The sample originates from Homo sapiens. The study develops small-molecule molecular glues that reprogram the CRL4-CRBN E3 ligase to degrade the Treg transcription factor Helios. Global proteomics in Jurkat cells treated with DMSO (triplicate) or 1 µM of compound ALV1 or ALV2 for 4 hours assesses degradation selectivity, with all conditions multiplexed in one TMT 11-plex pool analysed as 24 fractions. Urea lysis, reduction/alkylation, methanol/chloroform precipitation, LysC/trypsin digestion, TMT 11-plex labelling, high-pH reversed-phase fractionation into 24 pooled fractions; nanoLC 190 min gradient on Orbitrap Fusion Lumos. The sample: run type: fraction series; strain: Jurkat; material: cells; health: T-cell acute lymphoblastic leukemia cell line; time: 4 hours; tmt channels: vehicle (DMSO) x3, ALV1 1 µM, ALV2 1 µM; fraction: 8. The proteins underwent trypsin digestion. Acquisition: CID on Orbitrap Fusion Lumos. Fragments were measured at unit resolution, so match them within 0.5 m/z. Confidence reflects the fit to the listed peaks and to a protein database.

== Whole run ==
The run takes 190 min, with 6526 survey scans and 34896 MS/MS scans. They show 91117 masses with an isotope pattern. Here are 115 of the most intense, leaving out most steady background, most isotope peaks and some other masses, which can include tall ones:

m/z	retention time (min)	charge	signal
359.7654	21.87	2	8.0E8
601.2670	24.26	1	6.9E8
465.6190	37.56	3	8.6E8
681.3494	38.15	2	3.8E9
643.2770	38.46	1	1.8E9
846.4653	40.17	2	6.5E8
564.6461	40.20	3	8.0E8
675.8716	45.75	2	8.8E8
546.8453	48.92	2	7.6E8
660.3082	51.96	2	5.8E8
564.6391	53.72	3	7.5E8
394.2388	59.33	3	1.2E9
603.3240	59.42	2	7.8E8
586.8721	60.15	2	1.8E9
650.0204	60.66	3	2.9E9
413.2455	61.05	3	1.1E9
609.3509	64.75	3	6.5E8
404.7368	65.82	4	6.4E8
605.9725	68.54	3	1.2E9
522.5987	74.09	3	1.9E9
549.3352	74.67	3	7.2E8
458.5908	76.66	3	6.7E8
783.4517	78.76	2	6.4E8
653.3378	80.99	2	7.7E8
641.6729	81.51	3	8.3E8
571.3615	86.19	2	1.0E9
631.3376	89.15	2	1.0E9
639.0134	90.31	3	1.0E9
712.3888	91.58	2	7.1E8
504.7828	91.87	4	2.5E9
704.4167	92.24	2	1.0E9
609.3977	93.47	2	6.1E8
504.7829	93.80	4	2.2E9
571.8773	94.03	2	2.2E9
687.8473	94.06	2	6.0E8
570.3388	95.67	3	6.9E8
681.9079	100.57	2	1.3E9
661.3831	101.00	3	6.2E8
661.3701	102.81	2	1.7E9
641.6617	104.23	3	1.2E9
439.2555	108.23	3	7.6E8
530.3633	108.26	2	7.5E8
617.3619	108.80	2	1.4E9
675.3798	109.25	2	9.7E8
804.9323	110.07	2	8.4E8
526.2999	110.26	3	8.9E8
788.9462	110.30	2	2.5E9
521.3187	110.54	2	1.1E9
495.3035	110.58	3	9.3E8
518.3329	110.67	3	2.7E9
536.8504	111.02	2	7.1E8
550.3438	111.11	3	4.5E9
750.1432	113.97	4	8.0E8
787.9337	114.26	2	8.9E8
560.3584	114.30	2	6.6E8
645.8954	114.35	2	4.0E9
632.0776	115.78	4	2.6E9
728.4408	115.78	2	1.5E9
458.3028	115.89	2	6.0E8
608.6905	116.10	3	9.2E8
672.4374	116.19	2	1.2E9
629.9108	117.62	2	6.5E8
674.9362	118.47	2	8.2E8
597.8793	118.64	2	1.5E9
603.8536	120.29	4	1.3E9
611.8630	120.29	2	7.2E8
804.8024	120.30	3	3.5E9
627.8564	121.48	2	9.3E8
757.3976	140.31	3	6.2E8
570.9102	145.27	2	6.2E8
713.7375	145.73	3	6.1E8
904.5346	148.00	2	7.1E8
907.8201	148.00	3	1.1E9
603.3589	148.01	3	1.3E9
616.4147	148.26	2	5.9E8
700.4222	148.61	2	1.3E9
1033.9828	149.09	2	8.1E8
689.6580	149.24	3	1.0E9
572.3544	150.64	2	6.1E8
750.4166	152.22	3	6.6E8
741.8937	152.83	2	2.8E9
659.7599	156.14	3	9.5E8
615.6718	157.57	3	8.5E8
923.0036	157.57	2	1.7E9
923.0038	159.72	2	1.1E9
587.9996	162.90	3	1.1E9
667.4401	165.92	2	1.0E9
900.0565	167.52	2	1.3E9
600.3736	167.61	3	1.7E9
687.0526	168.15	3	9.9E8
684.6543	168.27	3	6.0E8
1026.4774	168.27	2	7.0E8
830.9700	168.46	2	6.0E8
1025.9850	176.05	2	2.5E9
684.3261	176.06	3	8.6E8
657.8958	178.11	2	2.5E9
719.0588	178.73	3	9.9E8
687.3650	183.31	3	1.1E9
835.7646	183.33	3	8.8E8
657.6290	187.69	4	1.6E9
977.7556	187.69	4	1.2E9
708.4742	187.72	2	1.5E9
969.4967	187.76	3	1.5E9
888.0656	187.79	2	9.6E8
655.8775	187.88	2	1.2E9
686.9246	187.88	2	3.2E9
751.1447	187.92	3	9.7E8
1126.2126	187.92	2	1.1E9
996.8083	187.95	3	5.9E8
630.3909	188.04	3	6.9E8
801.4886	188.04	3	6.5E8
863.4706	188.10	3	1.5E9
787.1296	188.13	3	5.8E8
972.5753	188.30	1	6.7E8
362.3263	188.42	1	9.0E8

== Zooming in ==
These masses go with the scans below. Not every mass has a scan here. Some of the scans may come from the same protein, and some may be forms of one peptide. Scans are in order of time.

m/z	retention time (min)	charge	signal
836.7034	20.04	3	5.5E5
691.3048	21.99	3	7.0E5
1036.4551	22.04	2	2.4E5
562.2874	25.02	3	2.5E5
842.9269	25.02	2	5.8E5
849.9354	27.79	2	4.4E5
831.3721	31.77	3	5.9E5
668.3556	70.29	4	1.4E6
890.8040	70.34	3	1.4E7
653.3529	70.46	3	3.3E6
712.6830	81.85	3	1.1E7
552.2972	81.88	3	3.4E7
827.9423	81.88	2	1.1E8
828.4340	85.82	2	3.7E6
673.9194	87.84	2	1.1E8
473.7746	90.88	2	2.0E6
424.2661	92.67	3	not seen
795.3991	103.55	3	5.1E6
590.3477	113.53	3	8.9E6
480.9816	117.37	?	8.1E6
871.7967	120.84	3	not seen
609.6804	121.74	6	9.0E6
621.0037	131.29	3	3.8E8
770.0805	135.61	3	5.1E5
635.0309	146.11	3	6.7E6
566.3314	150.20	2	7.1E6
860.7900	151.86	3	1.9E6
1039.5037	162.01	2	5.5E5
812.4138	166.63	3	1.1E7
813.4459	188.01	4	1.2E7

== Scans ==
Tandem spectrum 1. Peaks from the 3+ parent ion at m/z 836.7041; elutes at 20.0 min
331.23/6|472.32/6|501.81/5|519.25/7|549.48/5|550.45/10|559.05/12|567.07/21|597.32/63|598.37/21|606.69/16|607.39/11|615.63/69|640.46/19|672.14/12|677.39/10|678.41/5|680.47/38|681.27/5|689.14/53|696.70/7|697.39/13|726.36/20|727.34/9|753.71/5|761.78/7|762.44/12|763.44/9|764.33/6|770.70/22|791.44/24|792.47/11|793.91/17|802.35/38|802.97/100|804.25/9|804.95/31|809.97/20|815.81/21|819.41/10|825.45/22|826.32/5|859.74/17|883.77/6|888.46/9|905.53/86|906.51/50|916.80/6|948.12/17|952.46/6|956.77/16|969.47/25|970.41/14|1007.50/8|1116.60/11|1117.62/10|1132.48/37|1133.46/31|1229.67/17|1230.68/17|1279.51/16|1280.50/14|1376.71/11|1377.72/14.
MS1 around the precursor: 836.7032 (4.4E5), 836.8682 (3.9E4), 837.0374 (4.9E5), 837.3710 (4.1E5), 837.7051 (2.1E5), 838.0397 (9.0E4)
Ranked matches: {"[+229.1629]-TTSSANNPNLM[+15.9949]YQDEC[+47.9847]DRR": "80%"}
Labelled peaks:
597.32	y4
726.36	y5
969.47	y7
1132.48	y8
567.07	y8^2
1279.51	y9
640.46	y9^2
696.70	y10^2
753.71	y11^2
802.35	y12^2
859.74	y13^2
519.25	b3
677.39	b5
791.44	b6
905.53	b7
501.81	b8^2
1116.60	b9
559.05	b9^2
1229.67	b10
615.63	b10^2
1376.71	b11
689.14	b11^2
770.70	b12^2
956.77	b15^2
888.46	b7-NH3
825.45	b13-H2O^2
598.37	y4 M+1
678.41	b5 M+1
727.34	y5 M+1
792.47	b6 M+1
906.51	b7 M+1
970.41	y7 M+1
1133.46	y8 M+1
1280.50	y9 M+1

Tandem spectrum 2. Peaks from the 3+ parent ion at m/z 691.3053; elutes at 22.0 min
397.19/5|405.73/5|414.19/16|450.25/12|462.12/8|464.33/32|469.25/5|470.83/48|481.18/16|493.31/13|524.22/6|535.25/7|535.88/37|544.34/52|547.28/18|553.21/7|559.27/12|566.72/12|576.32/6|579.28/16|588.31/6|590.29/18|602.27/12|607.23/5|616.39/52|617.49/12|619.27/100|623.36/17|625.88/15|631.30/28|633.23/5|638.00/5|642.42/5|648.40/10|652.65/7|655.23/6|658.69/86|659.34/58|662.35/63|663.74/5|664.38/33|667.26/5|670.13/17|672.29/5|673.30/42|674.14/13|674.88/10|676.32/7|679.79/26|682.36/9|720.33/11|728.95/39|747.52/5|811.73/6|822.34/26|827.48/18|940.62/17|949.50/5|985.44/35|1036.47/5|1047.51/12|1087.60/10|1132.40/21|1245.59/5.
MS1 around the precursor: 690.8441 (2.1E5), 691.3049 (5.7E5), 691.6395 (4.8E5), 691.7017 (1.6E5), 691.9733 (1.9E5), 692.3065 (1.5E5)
Ranked matches: {"[+229.1629]-SANNPNLM[+15.9949]YQDEC[+57.0215]DR": "99%"}
Labelled peaks:
450.25	y3
579.28	y4
822.34	y6
985.44	y7
493.31	y7^2
1132.40	y8
566.72	y8^2
1245.59	y9
623.36	y9^2
728.95	y11^2
616.39	b4
827.48	b6
470.83	b7^2
1087.60	b8
544.34	b8^2
625.88	b9^2
747.52	b11^2
949.50	b14^2
676.32	y5-H2O
940.62	b7 or b14-H2O^2
617.49	b4 M+1

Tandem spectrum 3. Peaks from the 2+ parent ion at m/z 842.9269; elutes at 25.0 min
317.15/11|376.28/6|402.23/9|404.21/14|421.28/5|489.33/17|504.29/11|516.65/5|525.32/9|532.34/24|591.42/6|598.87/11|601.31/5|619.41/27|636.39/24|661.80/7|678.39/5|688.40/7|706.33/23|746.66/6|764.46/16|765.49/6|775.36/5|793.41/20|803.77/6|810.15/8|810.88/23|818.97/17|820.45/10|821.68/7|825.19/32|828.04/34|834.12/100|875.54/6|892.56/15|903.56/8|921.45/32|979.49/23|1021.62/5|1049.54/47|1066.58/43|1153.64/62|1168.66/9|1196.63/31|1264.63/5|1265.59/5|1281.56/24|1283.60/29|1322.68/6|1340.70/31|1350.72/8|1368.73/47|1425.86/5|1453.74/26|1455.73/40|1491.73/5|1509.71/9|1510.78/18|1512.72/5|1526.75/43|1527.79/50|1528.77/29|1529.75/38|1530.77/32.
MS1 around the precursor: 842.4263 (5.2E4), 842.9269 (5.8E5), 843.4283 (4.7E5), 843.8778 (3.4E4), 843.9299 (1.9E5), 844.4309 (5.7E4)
Ranked matches: {"[+229.1629]-SSQSSSQQFSGIGR": "99%"}
Labelled peaks:
402.23	y4
489.33	y5
636.39	y6
764.46	y7
892.56	y8
979.49	y9
1066.58	y10
1153.64	y11
1281.56	y12
1368.73	y13
317.15	b1
404.21	b2
532.34	b3
619.41	b4
706.33	b5
793.41	b6
921.45	b7
1049.54	b8
1196.63	b9
1283.60	b10
1340.70	b11
1453.74	b12
1510.78	b13
875.54	y8-NH3
1264.63	y12-NH3
1350.72	y13-H2O
601.31	b4-H2O
688.40	b5-H2O
775.36	b6-H2O
903.56	b7-H2O
1322.68	b11-H2O
376.28	a2
504.29	a3
591.42	a4
678.39	a5
1021.62	a8
1168.66	a9
1425.86	a12
834.12	precursor-H2O^2

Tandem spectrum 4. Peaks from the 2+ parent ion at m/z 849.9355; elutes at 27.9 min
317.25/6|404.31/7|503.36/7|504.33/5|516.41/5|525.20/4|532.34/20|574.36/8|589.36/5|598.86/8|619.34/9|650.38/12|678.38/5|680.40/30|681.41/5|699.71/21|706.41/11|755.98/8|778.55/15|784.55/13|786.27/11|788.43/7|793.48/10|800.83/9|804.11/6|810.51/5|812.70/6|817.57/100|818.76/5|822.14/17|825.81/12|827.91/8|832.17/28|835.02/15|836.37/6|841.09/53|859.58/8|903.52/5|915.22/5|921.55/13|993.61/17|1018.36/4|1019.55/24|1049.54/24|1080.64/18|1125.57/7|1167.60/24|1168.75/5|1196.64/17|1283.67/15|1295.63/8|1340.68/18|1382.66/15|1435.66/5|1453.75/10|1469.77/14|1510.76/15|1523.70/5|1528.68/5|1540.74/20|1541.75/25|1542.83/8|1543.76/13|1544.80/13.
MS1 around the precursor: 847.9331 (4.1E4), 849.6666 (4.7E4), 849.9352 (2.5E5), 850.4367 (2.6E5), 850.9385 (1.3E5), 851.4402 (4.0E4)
Compared with scan 3, this peptide measures about 14.02 Da heavier. The peaks in common include scan 3's b6, b7, b8, b9, b10, b11, b12 and b13. Shifted by that mass: that scan's y5 to 503.36, y6 to 650.38, y7 to 778.55, y9 to 993.61, y10 to 1080.64.
Ranked matches: {"[+229.1629]-SSQSSSQQFSGIGR[+14.0157]": "90%"}
Labelled peaks:
503.36	y5
650.38	y6
778.55	y7
993.61	y9
1080.64	y10
1167.60	y11
1295.63	y12
1382.66	y13
317.25	b1
404.31	b2
532.34	b3
619.34	b4
706.41	b5
793.48	b6
921.55	b7
1049.54	b8
1196.64	b9
1283.67	b10
1340.68	b11
1453.75	b12
1510.76	b13
903.52	b7-H2O
1435.66	b12-H2O
678.38	a5
841.09	precursor-H2O^2
1168.75	y11 M+1

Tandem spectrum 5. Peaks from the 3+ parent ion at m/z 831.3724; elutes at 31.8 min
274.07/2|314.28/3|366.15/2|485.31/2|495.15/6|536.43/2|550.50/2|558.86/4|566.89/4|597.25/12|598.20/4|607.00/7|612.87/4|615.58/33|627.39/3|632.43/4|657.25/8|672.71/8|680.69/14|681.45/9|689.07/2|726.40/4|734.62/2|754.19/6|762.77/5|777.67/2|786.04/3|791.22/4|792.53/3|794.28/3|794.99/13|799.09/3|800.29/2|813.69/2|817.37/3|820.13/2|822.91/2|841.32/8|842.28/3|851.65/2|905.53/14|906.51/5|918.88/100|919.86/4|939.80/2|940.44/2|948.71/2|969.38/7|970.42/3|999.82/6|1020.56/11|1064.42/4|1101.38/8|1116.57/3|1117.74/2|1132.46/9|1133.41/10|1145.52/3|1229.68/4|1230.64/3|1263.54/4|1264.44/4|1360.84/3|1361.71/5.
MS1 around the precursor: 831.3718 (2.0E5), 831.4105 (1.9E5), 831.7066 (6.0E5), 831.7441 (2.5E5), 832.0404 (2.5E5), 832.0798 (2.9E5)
Ranked matches: {"[+229.1629]-TTSSANNPNLMYQDEC[+47.9847]DRR": "85%"}
Labelled peaks:
597.25	y4
726.40	y5
841.32	y6
969.38	y7
485.31	y7^2
1132.46	y8
566.89	y8^2
1263.54	y9
632.43	y9^2
794.28	y12^2
905.53	b7
1116.57	b9
558.86	b9^2
1229.68	b10
615.58	b10^2
1360.84	b11
314.28	y2-NH3
817.37	b13-H2O^2
680.69	b11^2 or y10-NH3^2
598.20	y4 M+1
842.28	y6 M+1
906.51	b7 M+1
970.42	y7 M+1
1117.74	b9 M+1
1230.64	b10 M+1
1264.44	y9 M+1

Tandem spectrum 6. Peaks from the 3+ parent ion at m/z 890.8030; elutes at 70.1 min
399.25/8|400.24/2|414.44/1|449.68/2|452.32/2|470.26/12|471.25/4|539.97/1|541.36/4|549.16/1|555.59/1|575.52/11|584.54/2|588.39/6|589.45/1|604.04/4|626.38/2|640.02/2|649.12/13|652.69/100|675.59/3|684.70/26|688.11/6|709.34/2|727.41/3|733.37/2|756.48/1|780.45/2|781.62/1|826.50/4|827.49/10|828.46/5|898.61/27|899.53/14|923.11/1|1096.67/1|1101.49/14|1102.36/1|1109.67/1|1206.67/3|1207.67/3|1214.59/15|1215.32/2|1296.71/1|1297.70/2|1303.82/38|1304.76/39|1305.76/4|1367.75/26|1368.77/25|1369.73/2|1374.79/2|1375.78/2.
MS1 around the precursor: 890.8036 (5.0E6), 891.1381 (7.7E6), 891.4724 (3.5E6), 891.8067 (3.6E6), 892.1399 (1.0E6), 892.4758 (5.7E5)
Ranked matches: {"[+229.1629]-ESAAPAAAPTAEAPPPSVVTRPEPQ": "99%"}
Labelled peaks:
470.26	y4
626.38	y5
727.41	y6
826.50	y7
1206.67	y11
604.04	y11^2
1303.82	y12
652.69	y12^2
1374.79	y13
688.11	y13^2
588.39	b4
756.48	b6
827.49	b7
898.61	b8
1096.67	b10
584.54	b11^2
1296.71	b12
649.12	b12^2
1367.75	b13
684.70	b13^2
1101.49	b21^2
1214.59	b23^2
675.59	b13-H2O^2
471.25	y4 M+1
589.45	b4 M+1
828.46	b7 M+1
899.53	b8 M+1
1207.67	y11 M+1
1304.76	y12 M+1
1368.77	b13 M+1
1375.78	y13 M+1

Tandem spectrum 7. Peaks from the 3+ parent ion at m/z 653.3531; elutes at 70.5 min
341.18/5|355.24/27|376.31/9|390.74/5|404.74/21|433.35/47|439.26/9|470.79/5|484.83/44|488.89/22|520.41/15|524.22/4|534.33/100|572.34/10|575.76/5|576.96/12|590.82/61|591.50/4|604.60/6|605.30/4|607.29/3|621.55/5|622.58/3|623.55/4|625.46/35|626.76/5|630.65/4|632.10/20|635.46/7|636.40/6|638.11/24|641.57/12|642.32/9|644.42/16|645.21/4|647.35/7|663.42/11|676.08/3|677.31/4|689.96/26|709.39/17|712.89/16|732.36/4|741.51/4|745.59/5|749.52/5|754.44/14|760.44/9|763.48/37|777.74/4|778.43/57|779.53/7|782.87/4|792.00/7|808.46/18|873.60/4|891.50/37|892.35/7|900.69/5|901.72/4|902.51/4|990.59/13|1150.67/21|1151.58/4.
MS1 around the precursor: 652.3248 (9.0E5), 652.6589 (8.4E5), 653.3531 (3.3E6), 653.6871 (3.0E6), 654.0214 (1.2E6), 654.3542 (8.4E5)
Ranked matches: {"[+229.1629]-DLNHVC[+57.0215]VIS[+27.9949]ETGK[+229.1629]": "90%"}
Labelled peaks:
376.31	y1
433.35	y2
534.33	y3
663.42	y4
778.43	y5
891.50	y6
990.59	y7
1150.67	y8
575.76	y8^2
625.46	y9^2
572.34	b3
709.39	b4
355.24	b4^2
808.46	b5
404.74	b5^2
484.83	b6^2
590.82	b8^2
712.89	b10^2
763.48	b11^2
792.00	b12^2
760.44	y5-H2O
754.44	b11-H2O^2
779.53	y5 M+1
892.35	y6 M+1
1151.58	y8 M+1

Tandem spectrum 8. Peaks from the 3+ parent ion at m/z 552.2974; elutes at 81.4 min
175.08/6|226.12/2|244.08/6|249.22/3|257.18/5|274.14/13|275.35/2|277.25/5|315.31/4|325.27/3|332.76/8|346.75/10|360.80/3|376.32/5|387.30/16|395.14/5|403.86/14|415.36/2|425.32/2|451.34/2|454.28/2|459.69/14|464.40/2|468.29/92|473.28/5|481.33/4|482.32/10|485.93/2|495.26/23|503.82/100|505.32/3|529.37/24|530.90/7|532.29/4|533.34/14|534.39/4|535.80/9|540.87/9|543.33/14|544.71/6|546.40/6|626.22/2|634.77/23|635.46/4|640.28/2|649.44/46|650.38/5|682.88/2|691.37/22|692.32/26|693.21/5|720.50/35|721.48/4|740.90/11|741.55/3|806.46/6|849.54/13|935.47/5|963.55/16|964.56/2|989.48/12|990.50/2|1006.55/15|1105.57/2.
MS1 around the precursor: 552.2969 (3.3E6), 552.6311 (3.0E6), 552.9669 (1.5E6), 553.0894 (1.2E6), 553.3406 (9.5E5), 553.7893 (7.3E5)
Ranked matches: {"[+229.1629]-ANNYNEAVYLVR": "99%"}
Labelled peaks:
175.08	y1
274.14	y2
387.30	y3
649.44	y5
325.27	y5^2
720.50	y6
360.80	y6^2
849.54	y7
425.32	y7^2
963.55	y8
482.32	y8^2
415.36	b2
529.37	b3
692.32	b4
346.75	b4^2
806.46	b5
403.86	b5^2
935.47	b6
468.29	b6^2
1006.55	b7
503.82	b7^2
1105.57	b8
634.77	b9^2
691.37	b10^2
740.90	b11^2
257.18	y2-NH3
533.34	y4-NH3
473.28	y8-H2O^2
989.48	b7-NH3
534.39	y4-NH3 M+1
650.38	y5 M+1
693.21	b4 M+1
721.48	y6 M+1
964.56	y8 M+1
990.50	b7-NH3 M+1

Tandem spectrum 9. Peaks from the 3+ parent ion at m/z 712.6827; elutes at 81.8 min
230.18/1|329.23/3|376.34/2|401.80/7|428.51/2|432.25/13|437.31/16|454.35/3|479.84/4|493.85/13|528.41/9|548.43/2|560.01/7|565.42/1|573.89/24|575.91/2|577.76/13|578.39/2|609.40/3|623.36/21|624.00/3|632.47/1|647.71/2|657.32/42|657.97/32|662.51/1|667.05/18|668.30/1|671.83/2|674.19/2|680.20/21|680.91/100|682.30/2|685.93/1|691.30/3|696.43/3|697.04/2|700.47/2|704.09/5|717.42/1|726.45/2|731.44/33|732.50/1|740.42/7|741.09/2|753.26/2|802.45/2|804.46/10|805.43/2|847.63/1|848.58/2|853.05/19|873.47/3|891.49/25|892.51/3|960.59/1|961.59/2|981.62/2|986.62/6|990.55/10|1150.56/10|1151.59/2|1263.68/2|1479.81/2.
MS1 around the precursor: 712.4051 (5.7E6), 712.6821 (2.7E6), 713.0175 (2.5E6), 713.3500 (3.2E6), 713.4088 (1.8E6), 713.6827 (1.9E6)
Ranked matches: {"[+229.1629]-SHYGQALC[+57.0215]VSFPQPC[+57.0215]R": "99%"}
Labelled peaks:
432.25	y3
657.32	y5
329.23	y5^2
804.46	y6
891.49	y7
990.55	y8
1150.56	y9
575.91	y9^2
1263.68	y10
454.35	b2
802.45	b5
401.80	b5^2
986.62	b7
493.85	b7^2
573.89	b8^2
667.05	b10^2
1479.81	b11
740.42	b11^2
853.05	b13^2
981.62	b15^2
657.97	b10-H2O^2
437.31	b6^2 or b2-NH3
623.36	b9^2 or y10-H2O^2
731.44	b11-H2O^2 or y12^2
805.43	y6 M+1
1151.59	y9 M+1

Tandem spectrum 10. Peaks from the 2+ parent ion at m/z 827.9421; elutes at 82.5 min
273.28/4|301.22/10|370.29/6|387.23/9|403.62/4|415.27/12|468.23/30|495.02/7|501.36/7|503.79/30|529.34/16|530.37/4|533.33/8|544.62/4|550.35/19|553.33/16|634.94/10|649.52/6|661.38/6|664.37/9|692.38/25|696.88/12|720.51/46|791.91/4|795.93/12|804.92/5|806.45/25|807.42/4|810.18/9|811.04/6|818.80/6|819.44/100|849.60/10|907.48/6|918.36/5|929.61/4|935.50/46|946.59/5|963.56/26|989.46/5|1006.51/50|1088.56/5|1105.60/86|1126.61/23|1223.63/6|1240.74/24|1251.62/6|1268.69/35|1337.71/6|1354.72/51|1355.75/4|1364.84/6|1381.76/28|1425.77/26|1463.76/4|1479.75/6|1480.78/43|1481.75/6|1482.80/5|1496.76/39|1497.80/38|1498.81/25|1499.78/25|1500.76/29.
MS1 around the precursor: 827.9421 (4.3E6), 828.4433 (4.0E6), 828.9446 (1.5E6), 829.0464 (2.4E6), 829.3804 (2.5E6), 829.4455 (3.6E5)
Same neutral mass as scan 8, at another charge. The peaks in common include that scan's b5, b6, b7, b8, y5, y6, y7 and y8.
Ranked matches: {"[+229.1629]-ANNYNEAVYLVR": "99%"}
Labelled peaks:
550.35	y4
649.52	y5
720.51	y6
849.60	y7
963.56	y8
1126.61	y9
1240.74	y10
1354.72	y11
301.22	b1
415.27	b2
529.34	b3
692.38	b4
806.45	b5
935.50	b6
1006.51	b7
1105.60	b8
1268.69	b9
1381.76	b10
1480.78	b11
370.29	y3-NH3
533.33	y4-NH3
946.59	y8-NH3
1223.63	y10-NH3
1337.71	y11-NH3
918.36	b6-NH3
989.46	b7-NH3
1088.56	b8-NH3
1251.62	b9-NH3
1364.84	b10-NH3
1463.76	b11-NH3
273.28	a1
501.36	a3
664.37	a4
907.48	a6
387.23	y3 or a2
530.37	b3 M+1
807.42	b5 M+1
1355.75	y11 M+1
1481.75	b11 M+1

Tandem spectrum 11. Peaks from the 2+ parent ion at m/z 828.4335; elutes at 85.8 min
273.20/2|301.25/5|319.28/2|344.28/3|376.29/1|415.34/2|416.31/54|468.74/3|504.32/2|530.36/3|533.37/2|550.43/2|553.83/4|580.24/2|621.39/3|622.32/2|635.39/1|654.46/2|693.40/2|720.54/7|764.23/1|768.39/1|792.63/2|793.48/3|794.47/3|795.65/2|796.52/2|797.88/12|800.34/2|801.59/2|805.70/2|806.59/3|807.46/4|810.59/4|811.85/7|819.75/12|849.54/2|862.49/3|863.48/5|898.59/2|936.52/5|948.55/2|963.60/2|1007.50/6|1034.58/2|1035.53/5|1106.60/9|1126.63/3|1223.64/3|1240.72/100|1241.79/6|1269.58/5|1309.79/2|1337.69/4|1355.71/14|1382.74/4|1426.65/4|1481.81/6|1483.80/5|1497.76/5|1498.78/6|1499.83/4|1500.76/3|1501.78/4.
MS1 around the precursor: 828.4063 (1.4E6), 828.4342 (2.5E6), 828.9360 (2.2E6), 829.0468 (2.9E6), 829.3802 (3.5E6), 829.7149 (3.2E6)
Compared with scan 10, this peptide measures about 0.98 Da heavier. Recurring here: that scan's b1, y4, y6, y8, y9 and y10.
Ranked matches: {"[+229.1629]-AN[+0.9840]NYNEAVYLVR": "65%", "[+229.1629]-ANN[+0.9840]YNEAVYLVR": "35%"}
Labelled peaks (best match):
550.43	y4
720.54	y6
963.60	y8
1126.63	y9
1240.72	y10
1355.71	y11
301.25	b1
416.31	b2
530.36	b3
693.40	b4
807.46	b5
936.52	b6
1007.50	b7
1106.60	b8
1269.58	b9
1382.74	b10
1481.81	b11
1223.64	y10-NH3
1337.69	y11-H2O
273.20	a1
819.75	precursor-H2O^2
1241.79	y10 M+1

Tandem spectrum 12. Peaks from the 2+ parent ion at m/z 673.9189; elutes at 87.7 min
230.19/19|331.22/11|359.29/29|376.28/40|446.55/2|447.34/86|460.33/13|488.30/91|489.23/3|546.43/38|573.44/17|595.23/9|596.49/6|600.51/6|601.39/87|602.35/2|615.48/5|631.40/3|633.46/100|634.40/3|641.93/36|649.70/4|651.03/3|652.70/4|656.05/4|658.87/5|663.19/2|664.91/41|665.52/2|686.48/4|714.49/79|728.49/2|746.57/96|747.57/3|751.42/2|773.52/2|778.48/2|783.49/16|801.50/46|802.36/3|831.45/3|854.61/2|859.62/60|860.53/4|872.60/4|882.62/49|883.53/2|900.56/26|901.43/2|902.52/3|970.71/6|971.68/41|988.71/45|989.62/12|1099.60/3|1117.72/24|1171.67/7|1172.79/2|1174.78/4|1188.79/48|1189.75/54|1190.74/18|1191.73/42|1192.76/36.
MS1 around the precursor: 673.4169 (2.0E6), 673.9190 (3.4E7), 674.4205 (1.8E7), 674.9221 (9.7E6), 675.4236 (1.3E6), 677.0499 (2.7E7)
Ranked matches: {"[+229.1629]-EEILSVAK[+229.1629]": "99%"}
Labelled peaks:
376.28	y1
447.34	y2
546.43	y3
633.46	y4
746.57	y5
859.62	y6
988.71	y7
359.29	b1
488.30	b2
601.39	b3
714.49	b4
801.50	b5
900.56	b6
971.68	b7
615.48	y4-H2O
728.49	y5-H2O
970.71	y7-H2O
783.49	b5-H2O
331.22	a1
460.33	a2
573.44	a3
686.48	a4
773.52	a5
872.60	a6
664.91	precursor-H2O^2
489.23	b2 M+1
602.35	b3 M+1
634.40	y4 M+1
747.57	y5 M+1
802.36	b5 M+1
860.53	y6 M+1
901.43	b6 M+1
989.62	y7 M+1

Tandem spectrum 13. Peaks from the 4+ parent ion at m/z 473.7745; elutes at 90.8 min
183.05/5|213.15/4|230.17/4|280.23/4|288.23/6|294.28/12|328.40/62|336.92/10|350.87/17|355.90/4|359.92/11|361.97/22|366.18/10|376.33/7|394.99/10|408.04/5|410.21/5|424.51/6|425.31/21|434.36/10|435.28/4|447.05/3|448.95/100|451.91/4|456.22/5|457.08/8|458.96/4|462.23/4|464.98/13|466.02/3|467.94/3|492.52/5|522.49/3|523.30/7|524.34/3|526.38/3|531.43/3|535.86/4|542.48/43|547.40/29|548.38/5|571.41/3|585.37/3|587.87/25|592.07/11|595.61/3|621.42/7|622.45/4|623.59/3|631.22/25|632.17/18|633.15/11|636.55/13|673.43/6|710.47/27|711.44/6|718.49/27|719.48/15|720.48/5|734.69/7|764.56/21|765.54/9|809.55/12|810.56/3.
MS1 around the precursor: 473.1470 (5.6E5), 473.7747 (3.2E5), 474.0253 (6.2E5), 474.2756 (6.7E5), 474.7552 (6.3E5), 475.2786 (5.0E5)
Ranked matches: none found

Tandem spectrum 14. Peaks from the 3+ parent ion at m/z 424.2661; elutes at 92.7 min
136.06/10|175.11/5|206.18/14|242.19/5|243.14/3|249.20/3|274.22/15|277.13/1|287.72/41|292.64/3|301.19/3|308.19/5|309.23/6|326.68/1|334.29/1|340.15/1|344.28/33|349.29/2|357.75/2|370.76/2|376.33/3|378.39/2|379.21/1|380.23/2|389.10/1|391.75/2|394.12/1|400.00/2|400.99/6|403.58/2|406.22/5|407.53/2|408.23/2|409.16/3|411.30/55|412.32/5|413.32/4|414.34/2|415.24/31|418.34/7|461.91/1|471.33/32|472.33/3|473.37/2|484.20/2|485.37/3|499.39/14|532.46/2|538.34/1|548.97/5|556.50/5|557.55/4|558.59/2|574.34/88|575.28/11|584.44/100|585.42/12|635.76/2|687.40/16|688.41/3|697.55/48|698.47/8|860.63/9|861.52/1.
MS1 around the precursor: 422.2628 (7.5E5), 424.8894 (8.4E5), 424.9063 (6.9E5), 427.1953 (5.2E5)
Ranked matches: {"[+229.1629]-ALGLLYHVR": "99%"}
Labelled peaks:
175.11	y1
274.22	y2
411.30	y3
206.18	y3^2
574.34	y4
287.72	y4^2
687.40	y5
344.28	y5^2
400.99	y6^2
301.19	b1
471.33	b3
584.44	b4
292.64	b4^2
697.55	b5
860.63	b6
499.39	b7^2
548.97	b8^2
136.06	imm Y
412.32	y3 M+1
472.33	b3 M+1
575.28	y4 M+1
585.42	b4 M+1
688.41	y5 M+1
698.47	b5 M+1
861.52	b6 M+1

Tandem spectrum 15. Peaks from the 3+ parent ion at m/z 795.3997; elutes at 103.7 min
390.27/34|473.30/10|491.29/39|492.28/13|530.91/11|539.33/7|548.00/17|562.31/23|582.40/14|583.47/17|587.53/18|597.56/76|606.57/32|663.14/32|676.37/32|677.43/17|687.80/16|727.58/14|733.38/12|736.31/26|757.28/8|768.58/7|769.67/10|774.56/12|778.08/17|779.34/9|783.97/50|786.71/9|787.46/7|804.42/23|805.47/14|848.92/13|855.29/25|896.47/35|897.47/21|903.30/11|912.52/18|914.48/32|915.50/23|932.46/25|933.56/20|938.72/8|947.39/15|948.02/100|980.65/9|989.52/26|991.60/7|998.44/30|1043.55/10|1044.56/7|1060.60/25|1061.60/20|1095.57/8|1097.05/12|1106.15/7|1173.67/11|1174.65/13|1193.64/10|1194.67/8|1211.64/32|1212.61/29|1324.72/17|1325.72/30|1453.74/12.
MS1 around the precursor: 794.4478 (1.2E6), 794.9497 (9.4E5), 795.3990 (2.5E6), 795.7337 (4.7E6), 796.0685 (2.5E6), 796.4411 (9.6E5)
Ranked matches: {"[+229.1629]-LS[+79.9663]PGSYPTVIQQQNATSQR": "90%"}
Labelled peaks:
390.27	y3
491.29	y4
562.31	y5
676.37	y6
804.42	y7
932.46	y8
1060.60	y9
530.91	y9^2
1173.67	y10
587.53	y10^2
687.80	y12^2
736.31	y13^2
914.48	b6
1211.64	b9
606.57	b9^2
1324.72	b10
663.14	b10^2
855.29	b13^2
947.39	b15^2
998.44	b16^2
473.30	y4-H2O
1043.55	y9-NH3
1453.74	y13-NH3
733.38	b5-H2O
896.47	b6-H2O
1193.64	b9-H2O
597.56	b9-H2O^2
938.72	b15-H2O^2
677.43	y6 M+1
805.47	y7 M+1
897.47	b6-H2O M+1
1044.56	y9-NH3 M+1
1061.60	y9 M+1
1194.67	b9-H2O M+1
1212.61	b9 M+1

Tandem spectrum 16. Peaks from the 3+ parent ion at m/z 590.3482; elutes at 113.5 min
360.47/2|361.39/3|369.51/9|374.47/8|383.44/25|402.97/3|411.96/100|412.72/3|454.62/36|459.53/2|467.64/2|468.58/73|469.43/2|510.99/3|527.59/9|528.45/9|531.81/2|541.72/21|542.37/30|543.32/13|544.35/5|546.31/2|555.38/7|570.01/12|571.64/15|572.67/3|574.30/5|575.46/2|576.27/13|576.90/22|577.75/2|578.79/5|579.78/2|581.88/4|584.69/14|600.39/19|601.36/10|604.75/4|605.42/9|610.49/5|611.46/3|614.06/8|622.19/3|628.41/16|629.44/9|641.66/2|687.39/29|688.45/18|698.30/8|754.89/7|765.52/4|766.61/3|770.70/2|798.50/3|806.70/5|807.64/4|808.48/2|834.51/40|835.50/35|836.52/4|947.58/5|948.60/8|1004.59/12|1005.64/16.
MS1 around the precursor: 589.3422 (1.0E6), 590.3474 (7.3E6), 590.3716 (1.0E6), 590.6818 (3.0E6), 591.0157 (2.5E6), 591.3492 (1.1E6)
Ranked matches: {"[+229.1629]-AILTHGIFSGPAISR": "99%"}
Labelled peaks:
543.32	y5
600.39	y6
687.39	y7
834.51	y8
947.58	y9
1004.59	y10
571.64	y11^2
628.41	b4
765.52	b5
383.44	b5^2
411.96	b6^2
468.58	b7^2
541.72	b8^2
614.06	b10^2
698.30	b12^2
610.49	b4-H2O
584.69	precursor-H2O^3
544.35	y5 M+1
601.36	y6 M+1
611.46	b4-H2O M+1

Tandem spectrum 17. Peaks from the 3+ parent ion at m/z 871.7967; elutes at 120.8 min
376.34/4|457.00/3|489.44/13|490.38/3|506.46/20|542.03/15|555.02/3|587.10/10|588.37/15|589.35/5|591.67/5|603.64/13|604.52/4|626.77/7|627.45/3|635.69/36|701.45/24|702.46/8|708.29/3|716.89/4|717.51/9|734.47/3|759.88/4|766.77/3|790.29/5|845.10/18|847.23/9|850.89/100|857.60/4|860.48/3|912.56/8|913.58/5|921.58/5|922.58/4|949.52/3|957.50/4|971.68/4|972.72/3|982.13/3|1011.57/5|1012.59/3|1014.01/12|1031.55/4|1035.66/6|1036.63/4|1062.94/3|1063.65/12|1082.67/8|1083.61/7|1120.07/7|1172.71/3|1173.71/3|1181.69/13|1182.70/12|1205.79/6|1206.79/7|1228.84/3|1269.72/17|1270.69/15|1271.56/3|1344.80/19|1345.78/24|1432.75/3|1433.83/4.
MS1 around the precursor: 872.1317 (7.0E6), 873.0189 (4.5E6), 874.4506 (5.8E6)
Ranked matches: {"[+229.1629]-NEDIPNVAVYPHNGM[+15.9949]IDLK[+229.1629]": "99%"}
Labelled peaks:
376.34	y1
489.44	y2
717.51	y4
921.58	y6
1035.66	y7
1172.71	y8
587.10	y8^2
1269.72	y9
635.69	y9^2
1432.75	y10
716.89	y10^2
1014.01	y16^2
588.37	b3
701.45	b4
912.56	b6
1011.57	b7
506.46	b7^2
1082.67	b8
542.03	b8^2
1181.69	b9
1344.80	b10
847.23	b13^2
490.38	y2 M+1
589.35	b3 M+1
702.46	b4 M+1
913.58	b6 M+1
922.58	y6 M+1
1012.59	b7 M+1
1036.63	y7 M+1
1173.71	y8 M+1
1182.70	b9 M+1
1270.69	y9 M+1

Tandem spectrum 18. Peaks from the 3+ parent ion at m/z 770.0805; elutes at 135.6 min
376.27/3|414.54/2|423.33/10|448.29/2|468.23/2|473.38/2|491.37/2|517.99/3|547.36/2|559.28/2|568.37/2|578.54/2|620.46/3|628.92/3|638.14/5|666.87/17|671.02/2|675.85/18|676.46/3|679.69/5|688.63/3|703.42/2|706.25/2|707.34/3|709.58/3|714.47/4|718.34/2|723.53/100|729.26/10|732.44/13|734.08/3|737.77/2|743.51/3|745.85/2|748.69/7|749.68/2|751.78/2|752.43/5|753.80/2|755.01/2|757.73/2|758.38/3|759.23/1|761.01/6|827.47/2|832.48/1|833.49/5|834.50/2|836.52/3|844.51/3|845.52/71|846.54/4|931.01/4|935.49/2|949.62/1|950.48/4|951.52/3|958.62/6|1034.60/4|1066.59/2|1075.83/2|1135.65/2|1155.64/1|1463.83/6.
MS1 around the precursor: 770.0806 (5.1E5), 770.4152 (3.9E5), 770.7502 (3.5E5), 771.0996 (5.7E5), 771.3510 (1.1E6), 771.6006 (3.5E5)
Ranked matches: {"[+229.1629]-C[+57.0215]FEAVVVTNTIPQEDK[+229.1629]": "99%"}
Labelled peaks:
376.27	y1
491.37	y2
620.46	y3
845.52	y5
423.33	y5^2
958.62	y6
638.14	y9^2
836.52	b5
1034.60	b7
1135.65	b8
568.37	b8^2
675.85	b10^2
1463.83	b11
732.44	b11^2
628.92	y9-H2O^2
666.87	b10-H2O^2
723.53	b11-H2O^2
846.54	y5 M+1

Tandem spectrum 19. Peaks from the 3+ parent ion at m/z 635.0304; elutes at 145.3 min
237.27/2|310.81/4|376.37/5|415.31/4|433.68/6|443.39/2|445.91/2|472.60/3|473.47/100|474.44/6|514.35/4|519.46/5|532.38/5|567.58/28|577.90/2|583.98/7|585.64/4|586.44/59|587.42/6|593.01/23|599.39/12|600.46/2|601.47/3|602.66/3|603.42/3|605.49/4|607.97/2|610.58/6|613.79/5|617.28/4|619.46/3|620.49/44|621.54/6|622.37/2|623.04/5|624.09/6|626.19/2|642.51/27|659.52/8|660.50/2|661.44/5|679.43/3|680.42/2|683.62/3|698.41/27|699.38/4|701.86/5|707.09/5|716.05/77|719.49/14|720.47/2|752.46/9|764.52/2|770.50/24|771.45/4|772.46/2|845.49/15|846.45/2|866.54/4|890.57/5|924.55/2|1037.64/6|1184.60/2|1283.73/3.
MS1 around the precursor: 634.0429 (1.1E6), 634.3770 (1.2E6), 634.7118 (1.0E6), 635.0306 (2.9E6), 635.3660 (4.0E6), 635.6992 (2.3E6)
Ranked matches: {"[+229.1629]-DQIPSPGLM[+15.9949]VFPK[+229.1629]": "99%"}
Labelled peaks:
376.37	y1
473.47	y2
620.49	y3
310.81	y3^2
719.49	y4
866.54	y5
567.58	y8^2
659.52	y10^2
586.44	b3
683.62	b4
770.50	b5
924.55	b7
1037.64	b8
593.01	b9^2
1283.73	b10
642.51	b10^2
764.52	b12^2
752.46	b5-H2O
583.98	b9-H2O^2
716.05	y11^2 or b11^2
474.44	y2 M+1
587.42	b3 M+1
621.54	y3 M+1
720.47	y4 M+1
771.45	b5 M+1

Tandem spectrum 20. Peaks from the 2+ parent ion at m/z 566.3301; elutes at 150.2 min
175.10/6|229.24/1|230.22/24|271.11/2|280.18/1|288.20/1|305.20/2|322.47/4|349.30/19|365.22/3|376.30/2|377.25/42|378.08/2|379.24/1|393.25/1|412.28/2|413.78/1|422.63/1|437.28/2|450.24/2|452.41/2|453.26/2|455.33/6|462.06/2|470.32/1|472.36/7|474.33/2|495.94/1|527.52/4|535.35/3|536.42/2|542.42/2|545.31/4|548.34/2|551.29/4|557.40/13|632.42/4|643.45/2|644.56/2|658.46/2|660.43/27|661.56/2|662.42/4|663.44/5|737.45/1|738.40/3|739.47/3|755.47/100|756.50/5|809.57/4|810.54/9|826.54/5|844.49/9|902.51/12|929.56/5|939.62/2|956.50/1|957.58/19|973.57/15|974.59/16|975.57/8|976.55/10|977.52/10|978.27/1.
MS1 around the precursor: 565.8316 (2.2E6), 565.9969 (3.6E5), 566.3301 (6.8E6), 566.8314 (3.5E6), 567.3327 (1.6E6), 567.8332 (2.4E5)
Ranked matches: {"[+229.1629]-FPWPSLR": "99%"}
Labelled peaks:
175.10	y1
472.36	y4
658.46	y5
755.47	y6
377.25	b1
660.43	b3
844.49	b5
957.58	b6
455.33	y4-NH3
738.40	y6-NH3
826.54	b5-H2O
349.30	a1
632.42	a3
929.56	a6
557.40	precursor-H2O^2
378.08	b1 M+1
661.56	b3 M+1
756.50	y6 M+1

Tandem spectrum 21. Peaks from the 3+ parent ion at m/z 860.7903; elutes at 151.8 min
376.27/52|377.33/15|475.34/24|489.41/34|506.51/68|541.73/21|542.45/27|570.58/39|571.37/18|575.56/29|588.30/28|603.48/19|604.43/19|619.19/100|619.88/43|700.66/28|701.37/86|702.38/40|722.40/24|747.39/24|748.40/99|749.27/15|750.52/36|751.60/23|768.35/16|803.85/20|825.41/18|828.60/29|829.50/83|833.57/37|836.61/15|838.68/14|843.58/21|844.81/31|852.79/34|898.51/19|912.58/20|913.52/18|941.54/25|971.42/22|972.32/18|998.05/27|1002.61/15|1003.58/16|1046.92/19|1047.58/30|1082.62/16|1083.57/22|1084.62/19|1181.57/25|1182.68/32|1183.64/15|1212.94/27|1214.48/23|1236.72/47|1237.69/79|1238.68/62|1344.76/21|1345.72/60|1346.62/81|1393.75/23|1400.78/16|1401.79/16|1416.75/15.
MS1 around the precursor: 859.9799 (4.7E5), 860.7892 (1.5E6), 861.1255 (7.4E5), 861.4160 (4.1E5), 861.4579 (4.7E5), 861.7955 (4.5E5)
Relative to scan 17, this peptide measures about 33.02 Da lighter. Shared peaks include that scan's b3, b4, b6, b8, b9, b10, y1 and y2. Shifted by that mass, divided by the ion's charge: that scan's y7 to 1002.61, y8^2 to 570.58, y9 to 1236.72, y9^2 to 619.19, y10^2 to 700.66.
Ranked matches: {"[+229.1629]-NEDIPNVAVYPHN[-17.0265]GMIDLK[+229.1629]": "70%"}
Labelled peaks:
376.27	y1
489.41	y2
604.43	y3
1002.61	y7
570.58	y8^2
1236.72	y9
619.19	y9^2
700.66	y10^2
588.30	b3
701.37	b4
912.58	b6
1082.62	b8
1181.57	b9
1344.76	b10
838.68	b13^2
1046.92	b17^2
829.50	b13-H2O^2
377.33	y1 M+1
702.38	b4 M+1

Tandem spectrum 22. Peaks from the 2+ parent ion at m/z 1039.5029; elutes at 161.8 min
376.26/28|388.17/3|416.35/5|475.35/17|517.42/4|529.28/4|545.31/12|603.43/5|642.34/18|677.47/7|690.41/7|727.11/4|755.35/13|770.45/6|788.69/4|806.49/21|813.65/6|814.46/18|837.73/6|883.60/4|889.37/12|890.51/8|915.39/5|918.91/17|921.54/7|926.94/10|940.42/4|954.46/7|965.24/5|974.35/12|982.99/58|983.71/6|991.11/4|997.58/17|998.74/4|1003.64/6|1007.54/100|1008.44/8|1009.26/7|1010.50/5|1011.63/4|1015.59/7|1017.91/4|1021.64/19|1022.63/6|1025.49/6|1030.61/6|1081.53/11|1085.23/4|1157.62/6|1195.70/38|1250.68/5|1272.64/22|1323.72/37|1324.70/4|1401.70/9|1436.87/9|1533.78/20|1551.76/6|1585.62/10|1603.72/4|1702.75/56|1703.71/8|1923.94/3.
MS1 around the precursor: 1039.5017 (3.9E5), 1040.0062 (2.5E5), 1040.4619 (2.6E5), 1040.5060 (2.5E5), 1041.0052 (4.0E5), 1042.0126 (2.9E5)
Ranked matches: {"[+229.1629]-GEEPWSLEDEFLNQR": "99%"}
Labelled peaks:
677.47	y5
806.49	y6
921.54	y7
1250.68	y10
1436.87	y11
1533.78	y12
416.35	b2
545.31	b3
642.34	b4
915.39	b6
1157.62	b8
1272.64	b9
1401.70	b10
388.17	a2
517.42	a3
1030.61	precursor-H2O^2

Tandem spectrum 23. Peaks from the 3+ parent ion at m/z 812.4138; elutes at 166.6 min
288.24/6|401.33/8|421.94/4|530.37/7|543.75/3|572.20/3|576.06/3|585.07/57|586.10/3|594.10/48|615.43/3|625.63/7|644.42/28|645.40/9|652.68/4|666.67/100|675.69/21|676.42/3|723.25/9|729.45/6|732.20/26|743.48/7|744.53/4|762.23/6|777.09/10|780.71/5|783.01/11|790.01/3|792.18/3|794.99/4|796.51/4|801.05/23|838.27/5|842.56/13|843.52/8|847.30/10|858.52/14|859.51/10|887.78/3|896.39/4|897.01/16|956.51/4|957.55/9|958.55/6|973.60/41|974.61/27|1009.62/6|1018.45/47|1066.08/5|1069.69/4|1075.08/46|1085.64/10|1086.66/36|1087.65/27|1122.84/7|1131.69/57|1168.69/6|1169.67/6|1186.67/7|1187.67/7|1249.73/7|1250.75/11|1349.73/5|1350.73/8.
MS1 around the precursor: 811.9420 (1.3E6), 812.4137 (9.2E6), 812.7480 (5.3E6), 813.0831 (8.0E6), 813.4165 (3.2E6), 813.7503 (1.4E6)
Ranked matches: {"[+229.1629]-QEQNLDQTYLDDVNEIIR": "99%"}
Labelled peaks:
288.24	y2
401.33	y3
530.37	y4
644.42	y5
743.48	y6
858.52	y7
973.60	y8
1086.66	y9
1249.73	y10
625.63	y10^2
1350.73	y11
615.43	b3
729.45	b4
842.56	b5
957.55	b6
1085.64	b7
1186.67	b8
594.10	b8^2
1349.73	b9
732.20	b10^2
847.30	b12^2
1018.45	b15^2
956.51	y8-NH3
1168.69	b8-H2O
1169.67	b8-NH3
666.67	b9-H2O^2
675.69	b9^2 or y11^2
645.40	y5 M+1
744.53	y6 M+1
843.52	b5 M+1
859.51	y7 M+1
958.55	b6 M+1
974.61	y8 M+1
1087.65	y9 M+1

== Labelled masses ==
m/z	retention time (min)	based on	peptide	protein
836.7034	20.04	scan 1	[+229.1629]-TTSSANNPNLM[+15.9949]YQDEC[+47.9847]DRR (uncertain)	DDX17, if the peptide is right
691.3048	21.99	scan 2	[+229.1629]-SANNPNLM[+15.9949]YQDEC[+57.0215]DR	DDX17
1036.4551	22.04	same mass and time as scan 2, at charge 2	[+229.1629]-SANNPNLM[+15.9949]YQDEC[+57.0215]DR	DDX17
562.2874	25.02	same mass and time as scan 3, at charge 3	[+229.1629]-SSQSSSQQFSGIGR	DDX17
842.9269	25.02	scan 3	[+229.1629]-SSQSSSQQFSGIGR	DDX17
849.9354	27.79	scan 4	[+229.1629]-SSQSSSQQFSGIGR[+14.0157]	DDX17
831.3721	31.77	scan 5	[+229.1629]-TTSSANNPNLMYQDEC[+47.9847]DRR	DDX17
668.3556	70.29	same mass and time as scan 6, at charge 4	[+229.1629]-ESAAPAAAPTAEAPPPSVVTRPEPQ	DDX17
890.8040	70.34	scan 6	[+229.1629]-ESAAPAAAPTAEAPPPSVVTRPEPQ	DDX17
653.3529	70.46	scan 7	[+229.1629]-DLNHVC[+57.0215]VIS[+27.9949]ETGK[+229.1629]	HPRT1
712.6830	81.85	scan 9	[+229.1629]-SHYGQALC[+57.0215]VSFPQPC[+57.0215]R	RNPEP
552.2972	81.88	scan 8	[+229.1629]-ANNYNEAVYLVR	NCBP1
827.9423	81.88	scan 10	[+229.1629]-ANNYNEAVYLVR	NCBP1
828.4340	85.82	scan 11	[+229.1629]-AN[+0.9840]NYNEAVYLVR (site uncertain)	NCBP1
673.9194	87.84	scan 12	[+229.1629]-EEILSVAK[+229.1629]	HELLS
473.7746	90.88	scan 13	unlabelled	-
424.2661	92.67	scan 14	[+229.1629]-ALGLLYHVR	COPG1
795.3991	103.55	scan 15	[+229.1629]-LS[+79.9663]PGSYPTVIQQQNATSQR	NFATC2
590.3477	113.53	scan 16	[+229.1629]-AILTHGIFSGPAISR	PRPS1 (or a close relative)
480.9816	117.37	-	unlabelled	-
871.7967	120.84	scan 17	[+229.1629]-NEDIPNVAVYPHNGM[+15.9949]IDLK[+229.1629]	ATP1B3
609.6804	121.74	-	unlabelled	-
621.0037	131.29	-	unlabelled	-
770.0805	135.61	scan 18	[+229.1629]-C[+57.0215]FEAVVVTNTIPQEDK[+229.1629]	PRPS1
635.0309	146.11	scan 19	[+229.1629]-DQIPSPGLM[+15.9949]VFPK[+229.1629]	ATP1B3
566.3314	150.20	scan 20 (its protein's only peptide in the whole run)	[+229.1629]-FPWPSLR	AMFR (rests on one peptide)
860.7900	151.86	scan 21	[+229.1629]-NEDIPNVAVYPHN[-17.0265]GMIDLK[+229.1629] (uncertain)	ATP1B3, if the peptide is right
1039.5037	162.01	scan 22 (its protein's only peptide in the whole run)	[+229.1629]-GEEPWSLEDEFLNQR	ZNF658 (rests on one peptide)
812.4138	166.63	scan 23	[+229.1629]-QEQNLDQTYLDDVNEIIR	NFATC2
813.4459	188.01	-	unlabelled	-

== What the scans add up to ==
- Scans 2, 3, 4, 5 and 6: 4 peptides of Probable ATP-dependent RNA helicase DDX17 (DDX17, Q92841). These scans cover residues 36-60, 569-587 and 671-684 of its 729 residues. Scan 1 may belong here too.
- Scans 15 and 23: 2 peptides of Nuclear factor of activated T-cells, cytoplasmic 2 (NFATC2, Q13469). These scans cover residues 855-873 and 896-913 of its 925 residues.
- Scans 16 and 18: 2 peptides of Ribose-phosphate pyrophosphokinase 1 (PRPS1, P60891). These scans cover residues 246-260 and 265-280 of its 318 residues. 1 of the peptides could also come from a close relative.
- Scans 17 and 19: 2 peptides of Sodium/potassium-transporting ATPase subunit beta-3 (ATP1B3, P54709). These scans cover residues 74-86 and 195-213 of its 279 residues. Scan 21 may belong here too.